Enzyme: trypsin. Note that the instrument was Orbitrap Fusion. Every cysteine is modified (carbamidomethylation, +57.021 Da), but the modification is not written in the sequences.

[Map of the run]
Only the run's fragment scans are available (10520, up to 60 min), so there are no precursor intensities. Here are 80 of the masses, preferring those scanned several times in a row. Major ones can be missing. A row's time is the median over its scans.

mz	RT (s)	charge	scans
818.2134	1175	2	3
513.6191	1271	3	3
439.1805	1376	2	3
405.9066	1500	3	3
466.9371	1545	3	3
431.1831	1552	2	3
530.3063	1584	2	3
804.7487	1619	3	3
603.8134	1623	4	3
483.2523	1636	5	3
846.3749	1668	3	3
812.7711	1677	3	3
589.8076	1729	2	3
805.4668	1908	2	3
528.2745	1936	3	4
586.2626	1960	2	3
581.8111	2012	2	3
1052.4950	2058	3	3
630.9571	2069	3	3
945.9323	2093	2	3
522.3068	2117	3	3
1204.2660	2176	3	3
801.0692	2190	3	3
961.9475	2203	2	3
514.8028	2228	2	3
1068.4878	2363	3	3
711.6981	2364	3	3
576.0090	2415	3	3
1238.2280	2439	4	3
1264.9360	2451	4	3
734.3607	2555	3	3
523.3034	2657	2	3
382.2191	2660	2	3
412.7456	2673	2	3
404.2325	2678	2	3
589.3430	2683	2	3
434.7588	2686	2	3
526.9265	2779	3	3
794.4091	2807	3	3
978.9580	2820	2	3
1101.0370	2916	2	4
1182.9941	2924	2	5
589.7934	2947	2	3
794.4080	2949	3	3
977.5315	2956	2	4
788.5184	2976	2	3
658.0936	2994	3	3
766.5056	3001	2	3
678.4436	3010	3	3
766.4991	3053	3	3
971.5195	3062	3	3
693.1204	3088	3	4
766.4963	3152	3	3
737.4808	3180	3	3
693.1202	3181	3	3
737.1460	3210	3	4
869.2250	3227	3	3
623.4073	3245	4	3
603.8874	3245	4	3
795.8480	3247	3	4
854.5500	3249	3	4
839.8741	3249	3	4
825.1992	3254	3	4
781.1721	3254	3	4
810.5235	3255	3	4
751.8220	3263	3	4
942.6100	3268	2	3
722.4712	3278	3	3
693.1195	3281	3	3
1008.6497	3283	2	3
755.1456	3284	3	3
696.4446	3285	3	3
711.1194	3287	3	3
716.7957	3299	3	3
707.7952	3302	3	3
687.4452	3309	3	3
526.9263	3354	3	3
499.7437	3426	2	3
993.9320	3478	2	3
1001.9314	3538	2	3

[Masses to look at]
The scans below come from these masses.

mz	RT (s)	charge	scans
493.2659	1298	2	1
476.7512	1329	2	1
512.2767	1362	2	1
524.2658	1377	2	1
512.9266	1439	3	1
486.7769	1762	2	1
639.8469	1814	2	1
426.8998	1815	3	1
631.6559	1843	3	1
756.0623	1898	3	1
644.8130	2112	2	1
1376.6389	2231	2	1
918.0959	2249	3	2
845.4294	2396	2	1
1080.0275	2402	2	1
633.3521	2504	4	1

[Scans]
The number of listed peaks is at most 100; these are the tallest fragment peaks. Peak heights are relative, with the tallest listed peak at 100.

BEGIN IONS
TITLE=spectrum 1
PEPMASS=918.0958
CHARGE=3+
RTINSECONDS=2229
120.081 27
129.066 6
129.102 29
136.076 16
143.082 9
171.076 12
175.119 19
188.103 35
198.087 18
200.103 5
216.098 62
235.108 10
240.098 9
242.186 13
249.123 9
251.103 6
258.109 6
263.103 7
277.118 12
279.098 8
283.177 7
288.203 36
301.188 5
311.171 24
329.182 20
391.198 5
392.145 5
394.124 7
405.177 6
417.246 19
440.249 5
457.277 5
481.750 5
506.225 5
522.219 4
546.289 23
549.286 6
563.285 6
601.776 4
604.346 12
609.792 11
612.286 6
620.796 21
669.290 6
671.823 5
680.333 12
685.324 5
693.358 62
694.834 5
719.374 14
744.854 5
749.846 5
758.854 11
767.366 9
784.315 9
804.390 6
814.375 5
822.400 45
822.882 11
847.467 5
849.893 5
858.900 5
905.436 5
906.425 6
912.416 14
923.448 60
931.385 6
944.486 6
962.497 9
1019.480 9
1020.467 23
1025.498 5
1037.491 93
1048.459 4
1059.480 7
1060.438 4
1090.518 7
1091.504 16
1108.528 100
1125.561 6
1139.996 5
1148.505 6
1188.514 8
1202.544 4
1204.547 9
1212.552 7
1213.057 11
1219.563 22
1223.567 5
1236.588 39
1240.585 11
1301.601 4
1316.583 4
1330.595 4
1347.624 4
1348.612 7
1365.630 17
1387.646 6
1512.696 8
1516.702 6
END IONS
Assignment: NTLKFDKDYDFEQANTEFEELR
Confidence: near certain, 99%
Other contenders: none
Peaks accounted for: 120.081 = imm(F), 136.076 = imm(Y), 175.119 = y1, 188.103 = a2, 198.087 = b2-H2O, 200.103 = internal QA, 216.098 = b2, 235.108 = internal FD-CO, 240.098 = internal EQ-H2O, 242.186 = internal LK, 249.123 = internal FE-CO, 251.103 = internal DY-CO, 258.109 = internal EQ, 263.103 = internal FD, 277.118 = internal FE, 279.098 = internal DY, 288.203 = y2, 301.188 = a3, 311.171 = b3-H2O, 329.182 = b3, 391.198 = internal KFD, 392.145 = internal DFE, 394.124 = internal DYD, 405.177 = internal FEQ, 417.246 = y3, 440.249 = b4-NH3, 457.277 = b4, 481.750 = b8 2+, 506.225 = internal FDKD, 522.219 = internal DKDY, 546.289 = y4, 563.285 = b9 2+, 604.346 = b5, 609.792 = y10-H2O 2+, 612.286 = b10-NH3 2+, 620.796 = b10 2+, 685.324 = b11-H2O 2+, 693.358 = y5, 719.374 = b6, 749.846 = b12-H2O 2+, 758.854 = b12 2+, 804.390 = y6-H2O, 822.400 = y6, 822.882 = b13 2+, 847.467 = b7, 849.893 = b14-NH3 2+, 905.436 = y7-H2O, 906.425 = y7-NH3, 912.416 = prec-NH3 3+, 923.448 = y7, 944.486 = b8-H2O, 962.497 = b8, 1019.480 = y8-H2O, 1020.467 = y8-NH3, 1037.491 = y8, 1090.518 = y9-H2O, 1091.504 = y9-NH3, 1108.528 = y9, 1125.561 = b9, 1139.996 = y18-NH3 2+, 1148.505 = y18 2+, 1212.552 = y19 2+, 1213.057 = y19 2+ M+1, 1219.563 = y10-NH3, 1223.567 = b10-NH3, 1236.588 = y10, 1240.585 = b10, 1347.624 = y11-H2O, 1348.612 = y11-NH3, 1365.630 = y11, 1387.646 = b11, 1512.696 = y12, 1516.702 = b12

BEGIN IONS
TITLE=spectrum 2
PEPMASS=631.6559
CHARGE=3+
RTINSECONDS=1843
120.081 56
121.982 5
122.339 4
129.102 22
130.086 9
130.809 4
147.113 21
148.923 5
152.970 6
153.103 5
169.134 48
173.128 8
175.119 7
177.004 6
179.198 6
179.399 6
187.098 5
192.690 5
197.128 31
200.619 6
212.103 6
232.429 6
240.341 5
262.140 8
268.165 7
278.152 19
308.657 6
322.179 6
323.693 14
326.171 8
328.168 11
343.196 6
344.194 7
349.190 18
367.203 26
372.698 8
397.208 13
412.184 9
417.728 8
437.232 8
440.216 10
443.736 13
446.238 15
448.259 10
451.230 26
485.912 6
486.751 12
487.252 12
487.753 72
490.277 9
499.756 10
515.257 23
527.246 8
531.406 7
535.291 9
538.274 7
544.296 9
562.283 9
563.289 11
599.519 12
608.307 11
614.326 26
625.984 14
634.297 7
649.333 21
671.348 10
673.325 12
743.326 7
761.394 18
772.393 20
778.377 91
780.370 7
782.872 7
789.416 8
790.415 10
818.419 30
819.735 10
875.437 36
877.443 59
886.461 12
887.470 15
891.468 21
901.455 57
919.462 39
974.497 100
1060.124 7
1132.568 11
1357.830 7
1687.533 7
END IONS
Assignment: KRDDVFGTPVENSVAMK
Confidence: near certain, 99%
Other contenders: none
Peaks accounted for: 120.081 = imm(F), 129.102 = y1-H2O, 130.086 = y1-NH3, 147.113 = y1, 169.134 = internal PV-CO, 197.128 = internal PV, 200.619 = b3 2+, 278.152 = y2, 326.171 = internal PVE, 349.190 = y3, 440.216 = internal PVEN, 448.259 = y4, 451.230 = b8-H2O 2+, 487.753 = y9 2+, 499.756 = b9-H2O 2+, 515.257 = b4, 527.246 = internal PVENS, 535.291 = y5, 538.274 = y10 2+, 614.326 = b5, 625.984 = prec-NH3 3+, 649.333 = y6, 761.394 = b6, 778.377 = y7, 790.415 = a7, 818.419 = b7, 877.443 = y8, 891.468 = a8, 901.455 = b8-H2O, 919.462 = b8, 974.497 = y9, 1132.568 = y11

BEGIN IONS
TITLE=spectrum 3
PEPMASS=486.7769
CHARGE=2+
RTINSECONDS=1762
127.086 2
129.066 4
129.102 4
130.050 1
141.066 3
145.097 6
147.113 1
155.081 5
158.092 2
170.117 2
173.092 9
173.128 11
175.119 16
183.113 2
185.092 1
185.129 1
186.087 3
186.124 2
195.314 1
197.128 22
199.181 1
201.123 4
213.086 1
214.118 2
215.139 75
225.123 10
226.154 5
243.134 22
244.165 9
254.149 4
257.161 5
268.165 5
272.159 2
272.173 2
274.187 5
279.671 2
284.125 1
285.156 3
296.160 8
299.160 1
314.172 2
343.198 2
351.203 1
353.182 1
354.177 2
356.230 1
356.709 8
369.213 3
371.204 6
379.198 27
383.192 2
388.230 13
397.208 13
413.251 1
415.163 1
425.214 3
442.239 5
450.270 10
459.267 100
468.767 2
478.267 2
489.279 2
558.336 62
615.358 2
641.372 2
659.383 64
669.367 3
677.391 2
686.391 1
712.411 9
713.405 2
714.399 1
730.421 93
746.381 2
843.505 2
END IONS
Assignment: ELATVANVR
Confidence: near certain, 99%
Other contenders: none
Peaks accounted for: 145.097 = internal AT-CO, 155.081 = internal AT-H2O, 158.092 = y1-NH3, 173.092 = internal AT, 173.128 = internal TV-CO, 175.119 = y1, 183.113 = internal TV-H2O, 185.129 = internal LA, 186.087 = internal AN, 186.124 = internal NV-CO, 201.123 = internal TV, 214.118 = internal NV, 215.139 = a2, 225.123 = b2-H2O, 243.134 = b2, 254.149 = internal ATV-H2O, 257.161 = y2-NH3, 272.159 = internal ATV, 274.187 = y2, 279.671 = y5 2+, 285.156 = internal VAN, 296.160 = b3-H2O, 314.172 = b3, 343.198 = internal ATVA, 356.709 = y7-H2O 2+, 371.204 = y3-NH3, 388.230 = y3, 397.208 = b4-H2O, 413.251 = y8-H2O 2+, 442.239 = y4-NH3, 459.267 = y4, 478.267 = prec-NH3 2+, 558.336 = y5, 641.372 = y6-H2O, 659.383 = y6, 712.411 = y7-H2O, 730.421 = y7, 843.505 = y8

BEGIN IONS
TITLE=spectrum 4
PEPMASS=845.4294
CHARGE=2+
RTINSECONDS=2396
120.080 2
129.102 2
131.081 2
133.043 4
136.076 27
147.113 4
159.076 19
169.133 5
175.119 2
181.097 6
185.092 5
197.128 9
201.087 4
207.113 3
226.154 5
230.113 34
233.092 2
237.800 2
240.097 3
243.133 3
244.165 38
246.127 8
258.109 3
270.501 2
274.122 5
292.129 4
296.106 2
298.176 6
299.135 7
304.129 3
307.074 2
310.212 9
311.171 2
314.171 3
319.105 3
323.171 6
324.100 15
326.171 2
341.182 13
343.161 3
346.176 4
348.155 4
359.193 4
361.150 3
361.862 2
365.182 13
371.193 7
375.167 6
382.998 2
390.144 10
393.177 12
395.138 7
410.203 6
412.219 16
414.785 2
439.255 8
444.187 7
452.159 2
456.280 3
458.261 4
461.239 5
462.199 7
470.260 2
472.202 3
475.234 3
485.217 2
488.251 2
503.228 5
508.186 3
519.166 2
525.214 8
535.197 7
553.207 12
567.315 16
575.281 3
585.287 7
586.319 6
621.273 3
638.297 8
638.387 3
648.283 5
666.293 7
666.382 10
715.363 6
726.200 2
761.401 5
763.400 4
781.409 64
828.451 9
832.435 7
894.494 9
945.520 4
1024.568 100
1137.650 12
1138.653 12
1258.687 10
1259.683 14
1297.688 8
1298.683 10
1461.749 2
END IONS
Assignment: TGAYCIPVLEQVDPK
Confidence: near certain, 99%
Other contenders: none
Peaks accounted for: 129.102 = y1-H2O, 131.081 = a2, 133.043 = imm(C(cam)), 136.076 = imm(Y), 147.113 = y1, 159.076 = b2, 169.133 = internal PV-CO, 197.128 = internal PV, 226.154 = y2-H2O, 230.113 = b3, 240.097 = internal EQ-H2O, 243.133 = internal LE, 244.165 = y2, 246.127 = internal CI-CO, 258.109 = internal EQ, 274.122 = internal CI, 292.129 = internal GAY, 296.106 = internal YC-CO, 310.212 = internal IPV, 324.100 = internal YC, 341.182 = y3-H2O, 343.161 = internal QVD, 359.193 = y3, 365.182 = a4, 371.193 = internal LEQ, 375.167 = b4-H2O, 393.177 = b4, 395.138 = internal AYC, 439.255 = internal PVLE, 452.159 = internal GAYC, 458.261 = y4, 470.260 = internal VLEQ, 472.202 = internal EQVD, 525.214 = a5, 535.197 = b5-H2O, 553.207 = b5, 567.315 = internal PVLEQ, 586.319 = y5, 638.297 = a6, 648.283 = b6-H2O, 666.293 = b6, 666.382 = internal PVLEQV, 715.363 = y6, 828.451 = y7, 1024.568 = y9, 1137.650 = y10, 1138.653 = y10 M+1, 1297.688 = y11, 1298.683 = y11 M+1

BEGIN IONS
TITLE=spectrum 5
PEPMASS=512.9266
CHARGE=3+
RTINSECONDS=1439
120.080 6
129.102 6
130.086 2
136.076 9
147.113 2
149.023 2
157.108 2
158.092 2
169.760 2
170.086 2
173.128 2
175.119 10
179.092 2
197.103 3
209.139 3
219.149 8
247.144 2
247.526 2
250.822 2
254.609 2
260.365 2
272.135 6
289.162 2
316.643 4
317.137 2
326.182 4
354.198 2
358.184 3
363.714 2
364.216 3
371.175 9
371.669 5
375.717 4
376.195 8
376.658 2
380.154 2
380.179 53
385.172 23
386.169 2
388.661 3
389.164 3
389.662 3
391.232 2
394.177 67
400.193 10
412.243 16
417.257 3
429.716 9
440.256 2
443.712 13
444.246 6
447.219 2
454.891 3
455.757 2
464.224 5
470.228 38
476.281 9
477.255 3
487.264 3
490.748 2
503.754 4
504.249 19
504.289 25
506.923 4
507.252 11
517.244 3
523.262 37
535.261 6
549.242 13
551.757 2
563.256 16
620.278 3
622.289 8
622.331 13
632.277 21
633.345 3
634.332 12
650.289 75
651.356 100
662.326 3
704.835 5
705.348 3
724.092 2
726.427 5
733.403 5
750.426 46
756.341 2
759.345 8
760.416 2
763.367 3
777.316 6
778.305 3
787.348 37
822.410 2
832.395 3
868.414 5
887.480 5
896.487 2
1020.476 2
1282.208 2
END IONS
Assignment: RDQYSHVFSNRK
Confidence: near certain, 99%
Other contenders: none
Peaks accounted for: 120.080 = imm(F), 129.102 = y1-H2O, 130.086 = y1-NH3, 136.076 = imm(Y), 147.113 = y1, 219.149 = internal VF-CO, 247.144 = internal VF, 272.135 = b2, 316.643 = b5-H2O 2+, 317.137 = b5-NH3 2+, 326.182 = y5 2+, 358.184 = internal SNR, 375.717 = y6 2+, 385.172 = b6-H2O 2+, 394.177 = b6 2+, 400.193 = b3, 417.257 = y3, 443.712 = b7 2+, 444.246 = y7 2+, 487.264 = y4-NH3, 504.289 = y4, 506.923 = prec-H2O 3+, 507.252 = prec-NH3 3+, 517.244 = b8 2+, 535.261 = a4, 551.757 = b9-H2O 2+, 563.256 = b4, 622.289 = a5, 632.277 = b5-H2O, 633.345 = y5-H2O, 634.332 = y5-NH3, 650.289 = b5, 651.356 = y5, 733.403 = y6-NH3, 750.426 = y6, 787.348 = b6, 868.414 = b7-H2O, 887.480 = y7

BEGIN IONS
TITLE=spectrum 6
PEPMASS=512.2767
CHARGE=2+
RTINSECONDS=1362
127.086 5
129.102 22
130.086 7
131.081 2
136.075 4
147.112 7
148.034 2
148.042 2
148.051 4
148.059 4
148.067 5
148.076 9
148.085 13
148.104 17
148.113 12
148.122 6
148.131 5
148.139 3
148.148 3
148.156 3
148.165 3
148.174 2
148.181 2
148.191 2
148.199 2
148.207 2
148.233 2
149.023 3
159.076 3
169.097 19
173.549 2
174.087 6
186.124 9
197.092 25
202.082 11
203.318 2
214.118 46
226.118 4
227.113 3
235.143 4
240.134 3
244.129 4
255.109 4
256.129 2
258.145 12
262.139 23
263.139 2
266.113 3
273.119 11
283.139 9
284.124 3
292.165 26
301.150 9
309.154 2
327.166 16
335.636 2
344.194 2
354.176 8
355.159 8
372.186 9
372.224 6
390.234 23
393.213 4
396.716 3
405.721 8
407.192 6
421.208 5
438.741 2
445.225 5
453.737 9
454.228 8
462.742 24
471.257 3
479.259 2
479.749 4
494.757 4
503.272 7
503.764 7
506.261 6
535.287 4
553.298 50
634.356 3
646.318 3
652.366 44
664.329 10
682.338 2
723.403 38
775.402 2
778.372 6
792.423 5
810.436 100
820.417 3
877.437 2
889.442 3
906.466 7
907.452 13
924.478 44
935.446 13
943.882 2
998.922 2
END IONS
Assignment: VNSAVYKDK
Confidence: near certain, 99%
Other contenders: none
Peaks accounted for: 129.102 = y1-H2O, 130.086 = y1-NH3, 131.081 = internal SA-CO, 136.075 = imm(Y), 147.112 = y1, 159.076 = internal SA, 174.087 = internal NS-CO, 186.124 = a2, 197.092 = b2-NH3, 202.082 = internal NS, 214.118 = b2, 235.143 = internal VY-CO, 240.134 = internal SAV-H2O, 244.129 = y2-H2O, 255.109 = internal NSA-H2O, 258.145 = internal SAV, 262.139 = y2, 263.139 = internal VY, 273.119 = internal NSA, 283.139 = b3-H2O, 284.124 = b3-NH3, 292.165 = internal YK, 301.150 = b3, 344.194 = a4, 354.176 = b4-H2O, 355.159 = b4-NH3, 372.186 = b4, 372.224 = y3-H2O, 390.234 = y3, 396.716 = y7-H2O 2+, 405.721 = y7 2+, 407.192 = internal YKD, 421.208 = internal SAVY, 453.737 = y8-H2O 2+, 454.228 = b5-NH3, 462.742 = y8 2+, 471.257 = b5, 503.272 = prec-H2O 2+, 503.764 = prec-NH3 2+, 506.261 = internal VYKD, 535.287 = y4-H2O, 553.298 = y4, 634.356 = y5-H2O, 652.366 = y5, 723.403 = y6, 792.423 = y7-H2O, 810.436 = y7, 877.437 = b8, 906.466 = y8-H2O, 907.452 = y8-NH3, 924.478 = y8

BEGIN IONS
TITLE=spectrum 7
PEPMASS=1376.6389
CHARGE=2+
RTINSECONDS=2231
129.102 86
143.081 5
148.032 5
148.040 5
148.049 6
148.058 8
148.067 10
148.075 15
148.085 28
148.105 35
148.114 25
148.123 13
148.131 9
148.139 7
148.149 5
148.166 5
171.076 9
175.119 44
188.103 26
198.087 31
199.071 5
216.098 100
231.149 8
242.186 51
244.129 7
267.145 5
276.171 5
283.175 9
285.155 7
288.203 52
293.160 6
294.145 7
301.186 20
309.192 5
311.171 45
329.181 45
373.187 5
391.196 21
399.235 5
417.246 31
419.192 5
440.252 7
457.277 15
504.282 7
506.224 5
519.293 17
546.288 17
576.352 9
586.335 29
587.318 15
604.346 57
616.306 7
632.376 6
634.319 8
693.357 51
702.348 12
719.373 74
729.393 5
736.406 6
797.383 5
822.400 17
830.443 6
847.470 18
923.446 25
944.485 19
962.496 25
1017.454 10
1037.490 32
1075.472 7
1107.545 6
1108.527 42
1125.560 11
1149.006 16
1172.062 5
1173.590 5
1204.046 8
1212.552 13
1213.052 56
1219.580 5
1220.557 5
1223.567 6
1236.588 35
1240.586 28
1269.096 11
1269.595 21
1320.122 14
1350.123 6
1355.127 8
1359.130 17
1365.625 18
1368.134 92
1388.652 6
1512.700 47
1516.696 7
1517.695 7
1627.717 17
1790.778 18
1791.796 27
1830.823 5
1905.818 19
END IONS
The same neutral mass as scan 1, at another charge and at about the same time. Shared peaks include that scan's y6, y7, y8, y9, y10, y11, y12 and y19 2+.
Assignment: NTLKFDKDYDFEQANTEFEELR
Confidence: near certain, 99%
Other contenders: none
Peaks accounted for: 175.119 = y1, 188.103 = a2, 198.087 = b2-H2O, 199.071 = b2-NH3, 216.098 = b2, 242.186 = internal LK, 244.129 = internal DK, 276.171 = internal KF, 288.203 = y2, 301.186 = a3, 311.171 = b3-H2O, 329.181 = b3, 391.196 = internal KFD, 399.235 = y3-H2O, 417.246 = y3, 440.252 = b4-NH3, 457.277 = b4, 504.282 = internal LKFD, 506.224 = internal FDKD, 519.293 = internal KFDK, 546.288 = y4, 576.352 = a5, 586.335 = b5-H2O, 587.318 = b5-NH3, 604.346 = b5, 693.357 = y5, 702.348 = b6-NH3, 719.373 = b6, 822.400 = y6, 830.443 = b7-NH3, 847.470 = b7, 923.446 = y7, 944.485 = b8-H2O, 962.496 = b8, 1017.454 = y16 2+, 1037.490 = y8, 1107.545 = b9-H2O, 1108.527 = y9, 1125.560 = b9, 1204.046 = y19-NH3 2+, 1212.552 = y19 2+, 1223.567 = b10-NH3, 1236.588 = y10, 1240.586 = b10, 1269.096 = y20 2+, 1269.595 = y20 2+ M+1, 1365.625 = y11, 1368.134 = prec-NH3 2+, 1512.700 = y12, 1516.696 = b12, 1517.695 = b12 M+1, 1627.717 = y13, 1790.778 = y14, 1791.796 = y14 M+1, 1905.818 = y15

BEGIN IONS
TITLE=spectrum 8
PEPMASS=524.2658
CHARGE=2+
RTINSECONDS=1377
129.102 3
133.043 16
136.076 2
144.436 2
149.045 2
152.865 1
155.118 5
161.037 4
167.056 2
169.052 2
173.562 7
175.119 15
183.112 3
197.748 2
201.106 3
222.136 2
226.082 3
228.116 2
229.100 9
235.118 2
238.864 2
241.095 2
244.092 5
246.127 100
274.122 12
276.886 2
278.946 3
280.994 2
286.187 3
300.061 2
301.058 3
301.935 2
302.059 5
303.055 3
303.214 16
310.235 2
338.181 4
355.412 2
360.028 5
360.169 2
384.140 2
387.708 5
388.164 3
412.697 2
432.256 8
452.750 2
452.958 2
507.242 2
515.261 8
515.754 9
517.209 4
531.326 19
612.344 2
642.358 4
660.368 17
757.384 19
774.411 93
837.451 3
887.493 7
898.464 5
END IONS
Assignment: CINEVEKR
Confidence: near certain, 99%
Other contenders: none
Peaks accounted for: 133.043 = a1, 175.119 = y1, 226.082 = internal NE-H2O, 244.092 = internal NE, 246.127 = a2, 274.122 = b2, 286.187 = y2-NH3, 303.214 = y2, 360.169 = a3, 387.708 = y6 2+, 388.164 = b3, 432.256 = y3, 515.261 = prec-H2O 2+, 515.754 = prec-NH3 2+, 517.209 = b4, 531.326 = y4, 642.358 = y5-H2O, 660.368 = y5, 757.384 = y6-NH3, 774.411 = y6, 887.493 = y7

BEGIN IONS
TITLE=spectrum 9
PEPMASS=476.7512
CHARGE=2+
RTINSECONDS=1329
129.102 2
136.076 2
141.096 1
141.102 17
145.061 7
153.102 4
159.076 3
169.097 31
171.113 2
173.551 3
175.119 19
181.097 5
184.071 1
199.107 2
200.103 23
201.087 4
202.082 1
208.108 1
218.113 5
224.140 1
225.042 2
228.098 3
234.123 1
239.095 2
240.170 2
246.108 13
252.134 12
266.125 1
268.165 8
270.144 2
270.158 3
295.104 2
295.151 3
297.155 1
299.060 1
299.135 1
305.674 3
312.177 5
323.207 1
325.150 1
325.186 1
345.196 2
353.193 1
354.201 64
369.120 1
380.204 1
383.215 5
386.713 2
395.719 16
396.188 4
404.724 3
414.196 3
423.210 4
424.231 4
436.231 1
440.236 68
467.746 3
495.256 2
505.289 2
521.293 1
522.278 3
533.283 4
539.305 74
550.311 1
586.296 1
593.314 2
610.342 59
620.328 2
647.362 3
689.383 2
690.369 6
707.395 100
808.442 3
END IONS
Assignment: SGTPAVGAHR
Confidence: near certain, 99%
Other contenders: none
Peaks accounted for: 141.102 = internal PA-CO, 145.061 = b2, 159.076 = internal GT, 169.097 = internal PA, 171.113 = internal AV, 175.119 = y1, 181.097 = internal TP-H2O, 199.107 = internal TP, 218.113 = a3, 228.098 = b3-H2O, 246.108 = b3, 252.134 = internal TPA-H2O, 266.125 = internal GAH, 268.165 = internal PAV, 270.144 = internal TPA, 270.158 = y5 2+, 295.151 = y2-NH3, 305.674 = y6 2+, 312.177 = y2, 325.150 = b4-H2O, 325.186 = internal PAVG, 354.201 = y7 2+, 383.215 = y3, 395.719 = y8-H2O 2+, 396.188 = b5-H2O, 404.724 = y8 2+, 414.196 = b5, 423.210 = y4-NH3, 424.231 = y9-H2O 2+, 440.236 = y4, 467.746 = prec-H2O 2+, 495.256 = b6-H2O, 522.278 = y5-NH3, 533.283 = internal PAVGAH, 539.305 = y5, 593.314 = y6-NH3, 610.342 = y6, 690.369 = y7-NH3, 707.395 = y7, 808.442 = y8

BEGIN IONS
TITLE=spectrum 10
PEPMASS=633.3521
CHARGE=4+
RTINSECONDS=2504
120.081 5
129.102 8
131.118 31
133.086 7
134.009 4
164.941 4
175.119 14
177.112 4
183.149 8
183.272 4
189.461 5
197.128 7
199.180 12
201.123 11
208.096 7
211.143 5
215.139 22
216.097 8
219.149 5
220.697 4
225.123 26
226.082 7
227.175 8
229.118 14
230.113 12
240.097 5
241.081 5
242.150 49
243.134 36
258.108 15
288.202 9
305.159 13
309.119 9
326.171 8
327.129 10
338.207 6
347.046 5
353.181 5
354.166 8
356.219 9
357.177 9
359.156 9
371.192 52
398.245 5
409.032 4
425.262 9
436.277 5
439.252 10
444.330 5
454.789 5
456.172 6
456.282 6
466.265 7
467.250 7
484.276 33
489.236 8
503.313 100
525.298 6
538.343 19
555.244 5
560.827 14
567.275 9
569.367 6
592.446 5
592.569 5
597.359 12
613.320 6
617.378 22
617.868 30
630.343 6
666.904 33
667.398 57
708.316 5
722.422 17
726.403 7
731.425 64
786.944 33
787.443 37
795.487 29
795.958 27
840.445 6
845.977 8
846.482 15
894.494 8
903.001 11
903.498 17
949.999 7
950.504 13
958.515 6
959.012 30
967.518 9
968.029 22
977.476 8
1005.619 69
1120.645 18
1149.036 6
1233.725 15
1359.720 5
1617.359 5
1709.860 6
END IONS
Assignment: LQELIENTQEVLDPLKELHLR
Confidence: near certain, 99%
Other contenders: none
Peaks accounted for: 175.119 = y1, 183.149 = internal PL-CO, 199.180 = internal LI-CO, 201.123 = internal EV-CO, 211.143 = internal PL, 215.139 = internal EL-CO, 216.097 = internal NT, 225.123 = b2-NH3, 227.175 = internal LI, 229.118 = internal EV, 230.113 = internal TQ, 240.097 = internal QE-H2O, 242.150 = b2, 243.134 = internal EL, 258.108 = internal QE, 288.202 = y2, 326.171 = internal LDP, 338.207 = internal ELI-H2O, 353.181 = b3-H2O, 354.166 = b3-NH3, 356.219 = internal ELI, 357.177 = internal IEN, 359.156 = internal TQE, 371.192 = b3, 398.245 = y6 2+, 425.262 = y3, 439.252 = internal LDPL, 454.789 = y7 2+, 456.282 = a4, 466.265 = b4-H2O, 467.250 = b4-NH3, 484.276 = b4, 503.313 = y8 2+, 538.343 = y4, 560.827 = y9 2+, 569.367 = a5, 597.359 = b5, 666.904 = y11 2+, 722.422 = y12-H2O 2+, 726.403 = b6, 731.425 = y12 2+, 786.944 = y13-NH3 2+, 787.443 = y13-NH3 2+ M+1, 795.487 = y6, 840.445 = b7, 845.977 = y14 2+, 846.482 = y14 2+ M+1, 894.494 = y15-NH3 2+, 903.001 = y15 2+, 903.498 = y15 2+ M+1, 958.515 = y16-H2O 2+, 959.012 = y16-NH3 2+, 967.518 = y16 2+, 1005.619 = y8, 1120.645 = y9, 1233.725 = y10

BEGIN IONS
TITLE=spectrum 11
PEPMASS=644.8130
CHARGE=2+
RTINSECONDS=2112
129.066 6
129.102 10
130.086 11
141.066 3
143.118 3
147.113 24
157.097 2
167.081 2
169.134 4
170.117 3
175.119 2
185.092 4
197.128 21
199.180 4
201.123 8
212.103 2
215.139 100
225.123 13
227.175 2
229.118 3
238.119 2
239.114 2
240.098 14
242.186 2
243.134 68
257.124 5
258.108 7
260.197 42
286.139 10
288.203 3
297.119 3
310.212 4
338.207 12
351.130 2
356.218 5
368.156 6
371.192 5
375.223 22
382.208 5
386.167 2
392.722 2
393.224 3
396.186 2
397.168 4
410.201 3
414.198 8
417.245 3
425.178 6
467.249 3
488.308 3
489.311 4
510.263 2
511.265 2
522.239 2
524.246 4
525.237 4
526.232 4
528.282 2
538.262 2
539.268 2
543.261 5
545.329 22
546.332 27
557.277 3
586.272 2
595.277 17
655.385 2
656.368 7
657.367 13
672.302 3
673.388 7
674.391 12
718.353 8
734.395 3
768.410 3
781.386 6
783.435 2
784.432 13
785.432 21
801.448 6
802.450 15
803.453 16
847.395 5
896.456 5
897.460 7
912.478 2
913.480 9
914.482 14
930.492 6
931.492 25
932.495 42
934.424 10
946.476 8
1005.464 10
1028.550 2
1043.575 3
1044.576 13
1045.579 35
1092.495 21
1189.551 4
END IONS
Assignment: VPSASEWDELR
Confidence: very likely, 90%
Other contenders: none
Peaks accounted for: 169.134 = a2, 175.119 = y1, 197.128 = b2, 288.203 = y2, 417.245 = y3, 586.272 = y10-H2O 2+, 595.277 = y10 2+, 718.353 = y5, 847.395 = y6, 934.424 = y7, 1005.464 = y8, 1092.495 = y9, 1189.551 = y10
Looks chimeric with: ELLEQQGIDIK, 2+, precursor 643.35. Ions: 147.113 = y1, 243.134 = b2, 260.197 = y2, 356.218 = b3, 375.223 = y3, 488.308 = y4, 545.329 = y5, 673.388 = y6, 801.448 = y7, 930.492 = y8, 1043.575 = y9

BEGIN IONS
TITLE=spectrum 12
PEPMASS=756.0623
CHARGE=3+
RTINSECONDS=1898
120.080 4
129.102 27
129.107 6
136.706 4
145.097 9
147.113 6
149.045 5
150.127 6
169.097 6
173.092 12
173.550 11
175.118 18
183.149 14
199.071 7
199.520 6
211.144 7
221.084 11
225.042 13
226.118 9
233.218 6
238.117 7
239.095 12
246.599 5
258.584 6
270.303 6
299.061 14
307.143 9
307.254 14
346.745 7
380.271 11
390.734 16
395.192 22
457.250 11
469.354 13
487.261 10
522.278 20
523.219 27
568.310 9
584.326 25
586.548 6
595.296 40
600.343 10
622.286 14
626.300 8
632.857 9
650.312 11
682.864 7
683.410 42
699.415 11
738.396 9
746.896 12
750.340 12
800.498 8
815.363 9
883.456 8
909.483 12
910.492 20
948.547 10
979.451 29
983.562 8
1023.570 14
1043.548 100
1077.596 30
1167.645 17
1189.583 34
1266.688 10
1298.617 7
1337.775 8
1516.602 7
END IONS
Assignment: LSVKPSAPPAEPLTQQVSECK
Confidence: near certain, 99%
Other contenders: none
Peaks accounted for: 129.102 = y1-H2O, 147.113 = y1, 307.143 = y2, 390.734 = b8 2+, 395.192 = internal PPAE, 523.219 = y4, 568.310 = internal PLTQQ, 595.296 = y10 2+, 622.286 = y5, 683.410 = b7, 750.340 = y6, 948.547 = b10, 979.451 = y8, 1077.596 = b11, 1189.583 = y10
Looks chimeric with: ESEPSGGGIVLSPQR, 2+, precursor 756.89. Ions: 175.118 = y1, 487.261 = y4, 600.343 = y5, 699.415 = y6, 983.562 = y10, 1167.645 = y12

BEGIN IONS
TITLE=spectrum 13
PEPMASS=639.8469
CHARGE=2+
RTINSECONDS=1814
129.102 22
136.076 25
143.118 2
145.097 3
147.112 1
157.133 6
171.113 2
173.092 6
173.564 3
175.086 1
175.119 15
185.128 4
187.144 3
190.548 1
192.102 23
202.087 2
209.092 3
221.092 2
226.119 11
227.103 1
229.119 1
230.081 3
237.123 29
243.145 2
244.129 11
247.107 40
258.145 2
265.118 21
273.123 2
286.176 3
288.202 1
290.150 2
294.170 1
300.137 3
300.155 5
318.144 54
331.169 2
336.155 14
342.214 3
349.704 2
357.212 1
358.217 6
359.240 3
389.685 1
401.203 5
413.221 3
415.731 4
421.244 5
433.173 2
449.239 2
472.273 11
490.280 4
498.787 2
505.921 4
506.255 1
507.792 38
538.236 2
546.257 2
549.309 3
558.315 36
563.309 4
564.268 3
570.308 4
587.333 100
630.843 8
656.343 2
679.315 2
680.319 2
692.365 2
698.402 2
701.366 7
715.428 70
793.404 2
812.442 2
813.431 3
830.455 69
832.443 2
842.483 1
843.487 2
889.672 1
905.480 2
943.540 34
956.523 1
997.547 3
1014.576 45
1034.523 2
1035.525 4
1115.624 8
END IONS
Assignment: YTALDKPMAIR
Confidence: near certain, 99%
Other contenders: none
Peaks accounted for: 136.076 = imm(Y), 145.097 = internal TA-CO, 157.133 = internal AL-CO, 173.092 = internal TA, 175.119 = y1, 185.128 = internal AL, 229.119 = internal LD, 237.123 = a2, 244.129 = internal DK, 247.107 = b2-H2O, 265.118 = b2, 286.176 = internal TAL, 288.202 = y2, 294.170 = y5 2+, 300.137 = internal PMA, 300.155 = internal ALD, 318.144 = b3-H2O, 336.155 = b3, 342.214 = y3-NH3, 349.704 = y6-NH3 2+, 357.212 = internal LDK, 358.217 = y6 2+, 359.240 = y3, 401.203 = internal TALD, 413.221 = internal PMAI, 415.731 = y7 2+, 421.244 = a4, 449.239 = b4, 472.273 = y8 2+, 490.280 = y4, 498.787 = y9-H2O 2+, 507.792 = y9 2+, 546.257 = b5-H2O, 549.309 = y10-H2O 2+, 558.315 = y10 2+, 564.268 = b5, 570.308 = y5-NH3, 587.333 = y5, 630.843 = prec-H2O 2+, 692.365 = b6, 698.402 = y6-NH3, 715.428 = y6, 812.442 = y7-H2O, 813.431 = y7-NH3, 830.455 = y7, 943.540 = y8, 997.547 = y9-NH3, 1014.576 = y9, 1115.624 = y10

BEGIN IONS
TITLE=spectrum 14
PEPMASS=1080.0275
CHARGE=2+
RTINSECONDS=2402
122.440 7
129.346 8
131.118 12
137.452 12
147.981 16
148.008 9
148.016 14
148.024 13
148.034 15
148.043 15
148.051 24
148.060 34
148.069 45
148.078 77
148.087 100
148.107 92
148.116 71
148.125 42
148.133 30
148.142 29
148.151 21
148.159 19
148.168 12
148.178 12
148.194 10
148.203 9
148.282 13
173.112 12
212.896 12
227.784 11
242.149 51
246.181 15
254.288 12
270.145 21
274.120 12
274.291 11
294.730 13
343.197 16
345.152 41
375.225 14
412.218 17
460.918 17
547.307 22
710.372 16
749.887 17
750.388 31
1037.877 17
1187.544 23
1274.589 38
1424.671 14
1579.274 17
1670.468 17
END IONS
Assignment: LQTSVQDLSSFDQYATEVK
Confidence: very likely, 90%
Other contenders: none
Peaks accounted for: 242.149 = b2, 246.181 = y2, 343.197 = b3, 375.225 = y3, 412.218 = b4-H2O, 547.307 = y5, 710.372 = y6, 1187.544 = y10, 1274.589 = y11

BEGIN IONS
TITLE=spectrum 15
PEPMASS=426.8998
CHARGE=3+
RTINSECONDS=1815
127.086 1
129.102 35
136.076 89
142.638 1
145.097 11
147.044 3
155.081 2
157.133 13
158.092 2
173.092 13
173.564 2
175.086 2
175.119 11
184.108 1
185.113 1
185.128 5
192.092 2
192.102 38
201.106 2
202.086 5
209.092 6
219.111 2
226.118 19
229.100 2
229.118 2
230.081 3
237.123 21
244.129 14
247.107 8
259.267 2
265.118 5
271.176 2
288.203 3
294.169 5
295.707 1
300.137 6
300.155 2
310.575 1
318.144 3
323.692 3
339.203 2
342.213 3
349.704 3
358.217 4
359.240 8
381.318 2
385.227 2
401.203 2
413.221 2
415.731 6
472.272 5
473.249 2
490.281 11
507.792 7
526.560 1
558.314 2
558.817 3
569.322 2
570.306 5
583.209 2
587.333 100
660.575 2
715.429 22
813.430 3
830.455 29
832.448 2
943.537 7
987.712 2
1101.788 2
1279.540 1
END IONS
Same neutral mass as scan 13, in a different charge state and at about the same time. The peaks in common include that scan's y6, y6 2+, y7, y7 2+, y8, y8 2+, y9 2+ and y10 2+.
Assignment: YTALDKPMAIR
Confidence: near certain, 99%
Other contenders: none
Peaks accounted for: 136.076 = imm(Y), 145.097 = internal TA-CO, 155.081 = internal TA-H2O, 157.133 = internal AL-CO, 158.092 = y1-NH3, 173.092 = internal TA, 175.119 = y1, 185.128 = internal AL, 201.106 = internal PM-CO, 229.100 = internal PM, 229.118 = internal LD, 237.123 = a2, 244.129 = internal DK, 247.107 = b2-H2O, 265.118 = b2, 271.176 = y2-NH3, 288.203 = y2, 294.169 = y5 2+, 300.137 = internal PMA, 300.155 = internal ALD, 318.144 = b3-H2O, 342.213 = y3-NH3, 349.704 = y6-NH3 2+, 358.217 = y6 2+, 359.240 = y3, 401.203 = internal TALD, 413.221 = internal PMAI, 415.731 = y7 2+, 472.272 = y8 2+, 473.249 = y4-NH3, 490.281 = y4, 507.792 = y9 2+, 558.314 = y10 2+, 570.306 = y5-NH3, 587.333 = y5, 715.429 = y6, 813.430 = y7-NH3, 830.455 = y7, 943.537 = y8

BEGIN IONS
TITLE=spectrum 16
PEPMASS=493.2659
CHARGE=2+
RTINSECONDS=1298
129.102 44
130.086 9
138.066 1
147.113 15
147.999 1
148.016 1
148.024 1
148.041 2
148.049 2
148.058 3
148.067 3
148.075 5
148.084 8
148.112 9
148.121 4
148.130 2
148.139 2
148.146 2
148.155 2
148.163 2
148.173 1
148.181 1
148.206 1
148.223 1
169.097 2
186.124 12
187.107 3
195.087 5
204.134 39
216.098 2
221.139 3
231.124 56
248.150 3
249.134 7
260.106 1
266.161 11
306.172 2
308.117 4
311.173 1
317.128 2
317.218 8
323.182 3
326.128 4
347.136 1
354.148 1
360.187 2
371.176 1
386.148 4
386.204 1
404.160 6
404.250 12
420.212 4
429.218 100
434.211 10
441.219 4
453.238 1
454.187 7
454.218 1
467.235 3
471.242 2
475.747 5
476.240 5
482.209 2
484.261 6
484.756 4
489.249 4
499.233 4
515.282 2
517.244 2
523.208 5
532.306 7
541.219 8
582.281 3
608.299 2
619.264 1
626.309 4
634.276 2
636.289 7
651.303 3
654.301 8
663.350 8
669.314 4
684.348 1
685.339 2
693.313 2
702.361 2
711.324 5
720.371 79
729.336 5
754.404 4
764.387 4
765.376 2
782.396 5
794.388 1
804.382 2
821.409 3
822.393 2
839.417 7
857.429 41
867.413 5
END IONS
Assignment: KHGMQSLGK
Confidence: near certain, 99%
Other contenders: none
Peaks accounted for: 129.102 = y1-H2O, 130.086 = y1-NH3, 147.113 = y1, 186.124 = y2-H2O, 187.107 = y2-NH3, 195.087 = internal HG, 204.134 = y2, 216.098 = internal QS, 248.150 = b2-H2O, 249.134 = b2-NH3, 260.106 = internal MQ, 266.161 = b2, 317.128 = internal GMQ, 317.218 = y3, 323.182 = b3, 326.128 = internal HGM, 347.136 = internal MQS, 386.204 = internal QSLG, 404.160 = internal GMQS, 404.250 = y4, 420.212 = b8 2+, 429.218 = y8 2+, 454.187 = internal HGMQ, 454.218 = b4, 484.261 = prec-H2O 2+, 484.756 = prec-NH3 2+, 515.282 = y5-NH3, 532.306 = y5, 582.281 = b5, 651.303 = b6-H2O, 663.350 = y6, 669.314 = b6, 702.361 = y7-H2O, 720.371 = y7, 754.404 = a7, 764.387 = b7-H2O, 765.376 = b7-NH3, 782.396 = b7, 821.409 = b8-H2O, 822.393 = b8-NH3, 839.417 = b8, 857.429 = y8

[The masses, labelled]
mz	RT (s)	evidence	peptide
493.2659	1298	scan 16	KHGMQSLGK
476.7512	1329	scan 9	SGTPAVGAHR
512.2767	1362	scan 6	VNSAVYKDK
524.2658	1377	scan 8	CINEVEKR
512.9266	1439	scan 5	RDQYSHVFSNRK
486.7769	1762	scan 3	ELATVANVR
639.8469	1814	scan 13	YTALDKPMAIR
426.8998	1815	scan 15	YTALDKPMAIR
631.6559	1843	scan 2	KRDDVFGTPVENSVAMK
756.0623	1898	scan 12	LSVKPSAPPAEPLTQQVSECK
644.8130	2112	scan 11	VPSASEWDELR
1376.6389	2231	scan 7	NTLKFDKDYDFEQANTEFEELR
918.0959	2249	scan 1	NTLKFDKDYDFEQANTEFEELR
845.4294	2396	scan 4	TGAYCIPVLEQVDPK
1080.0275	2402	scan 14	LQTSVQDLSSFDQYATEVK
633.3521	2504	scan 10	LQELIENTQEVLDPLKELHLR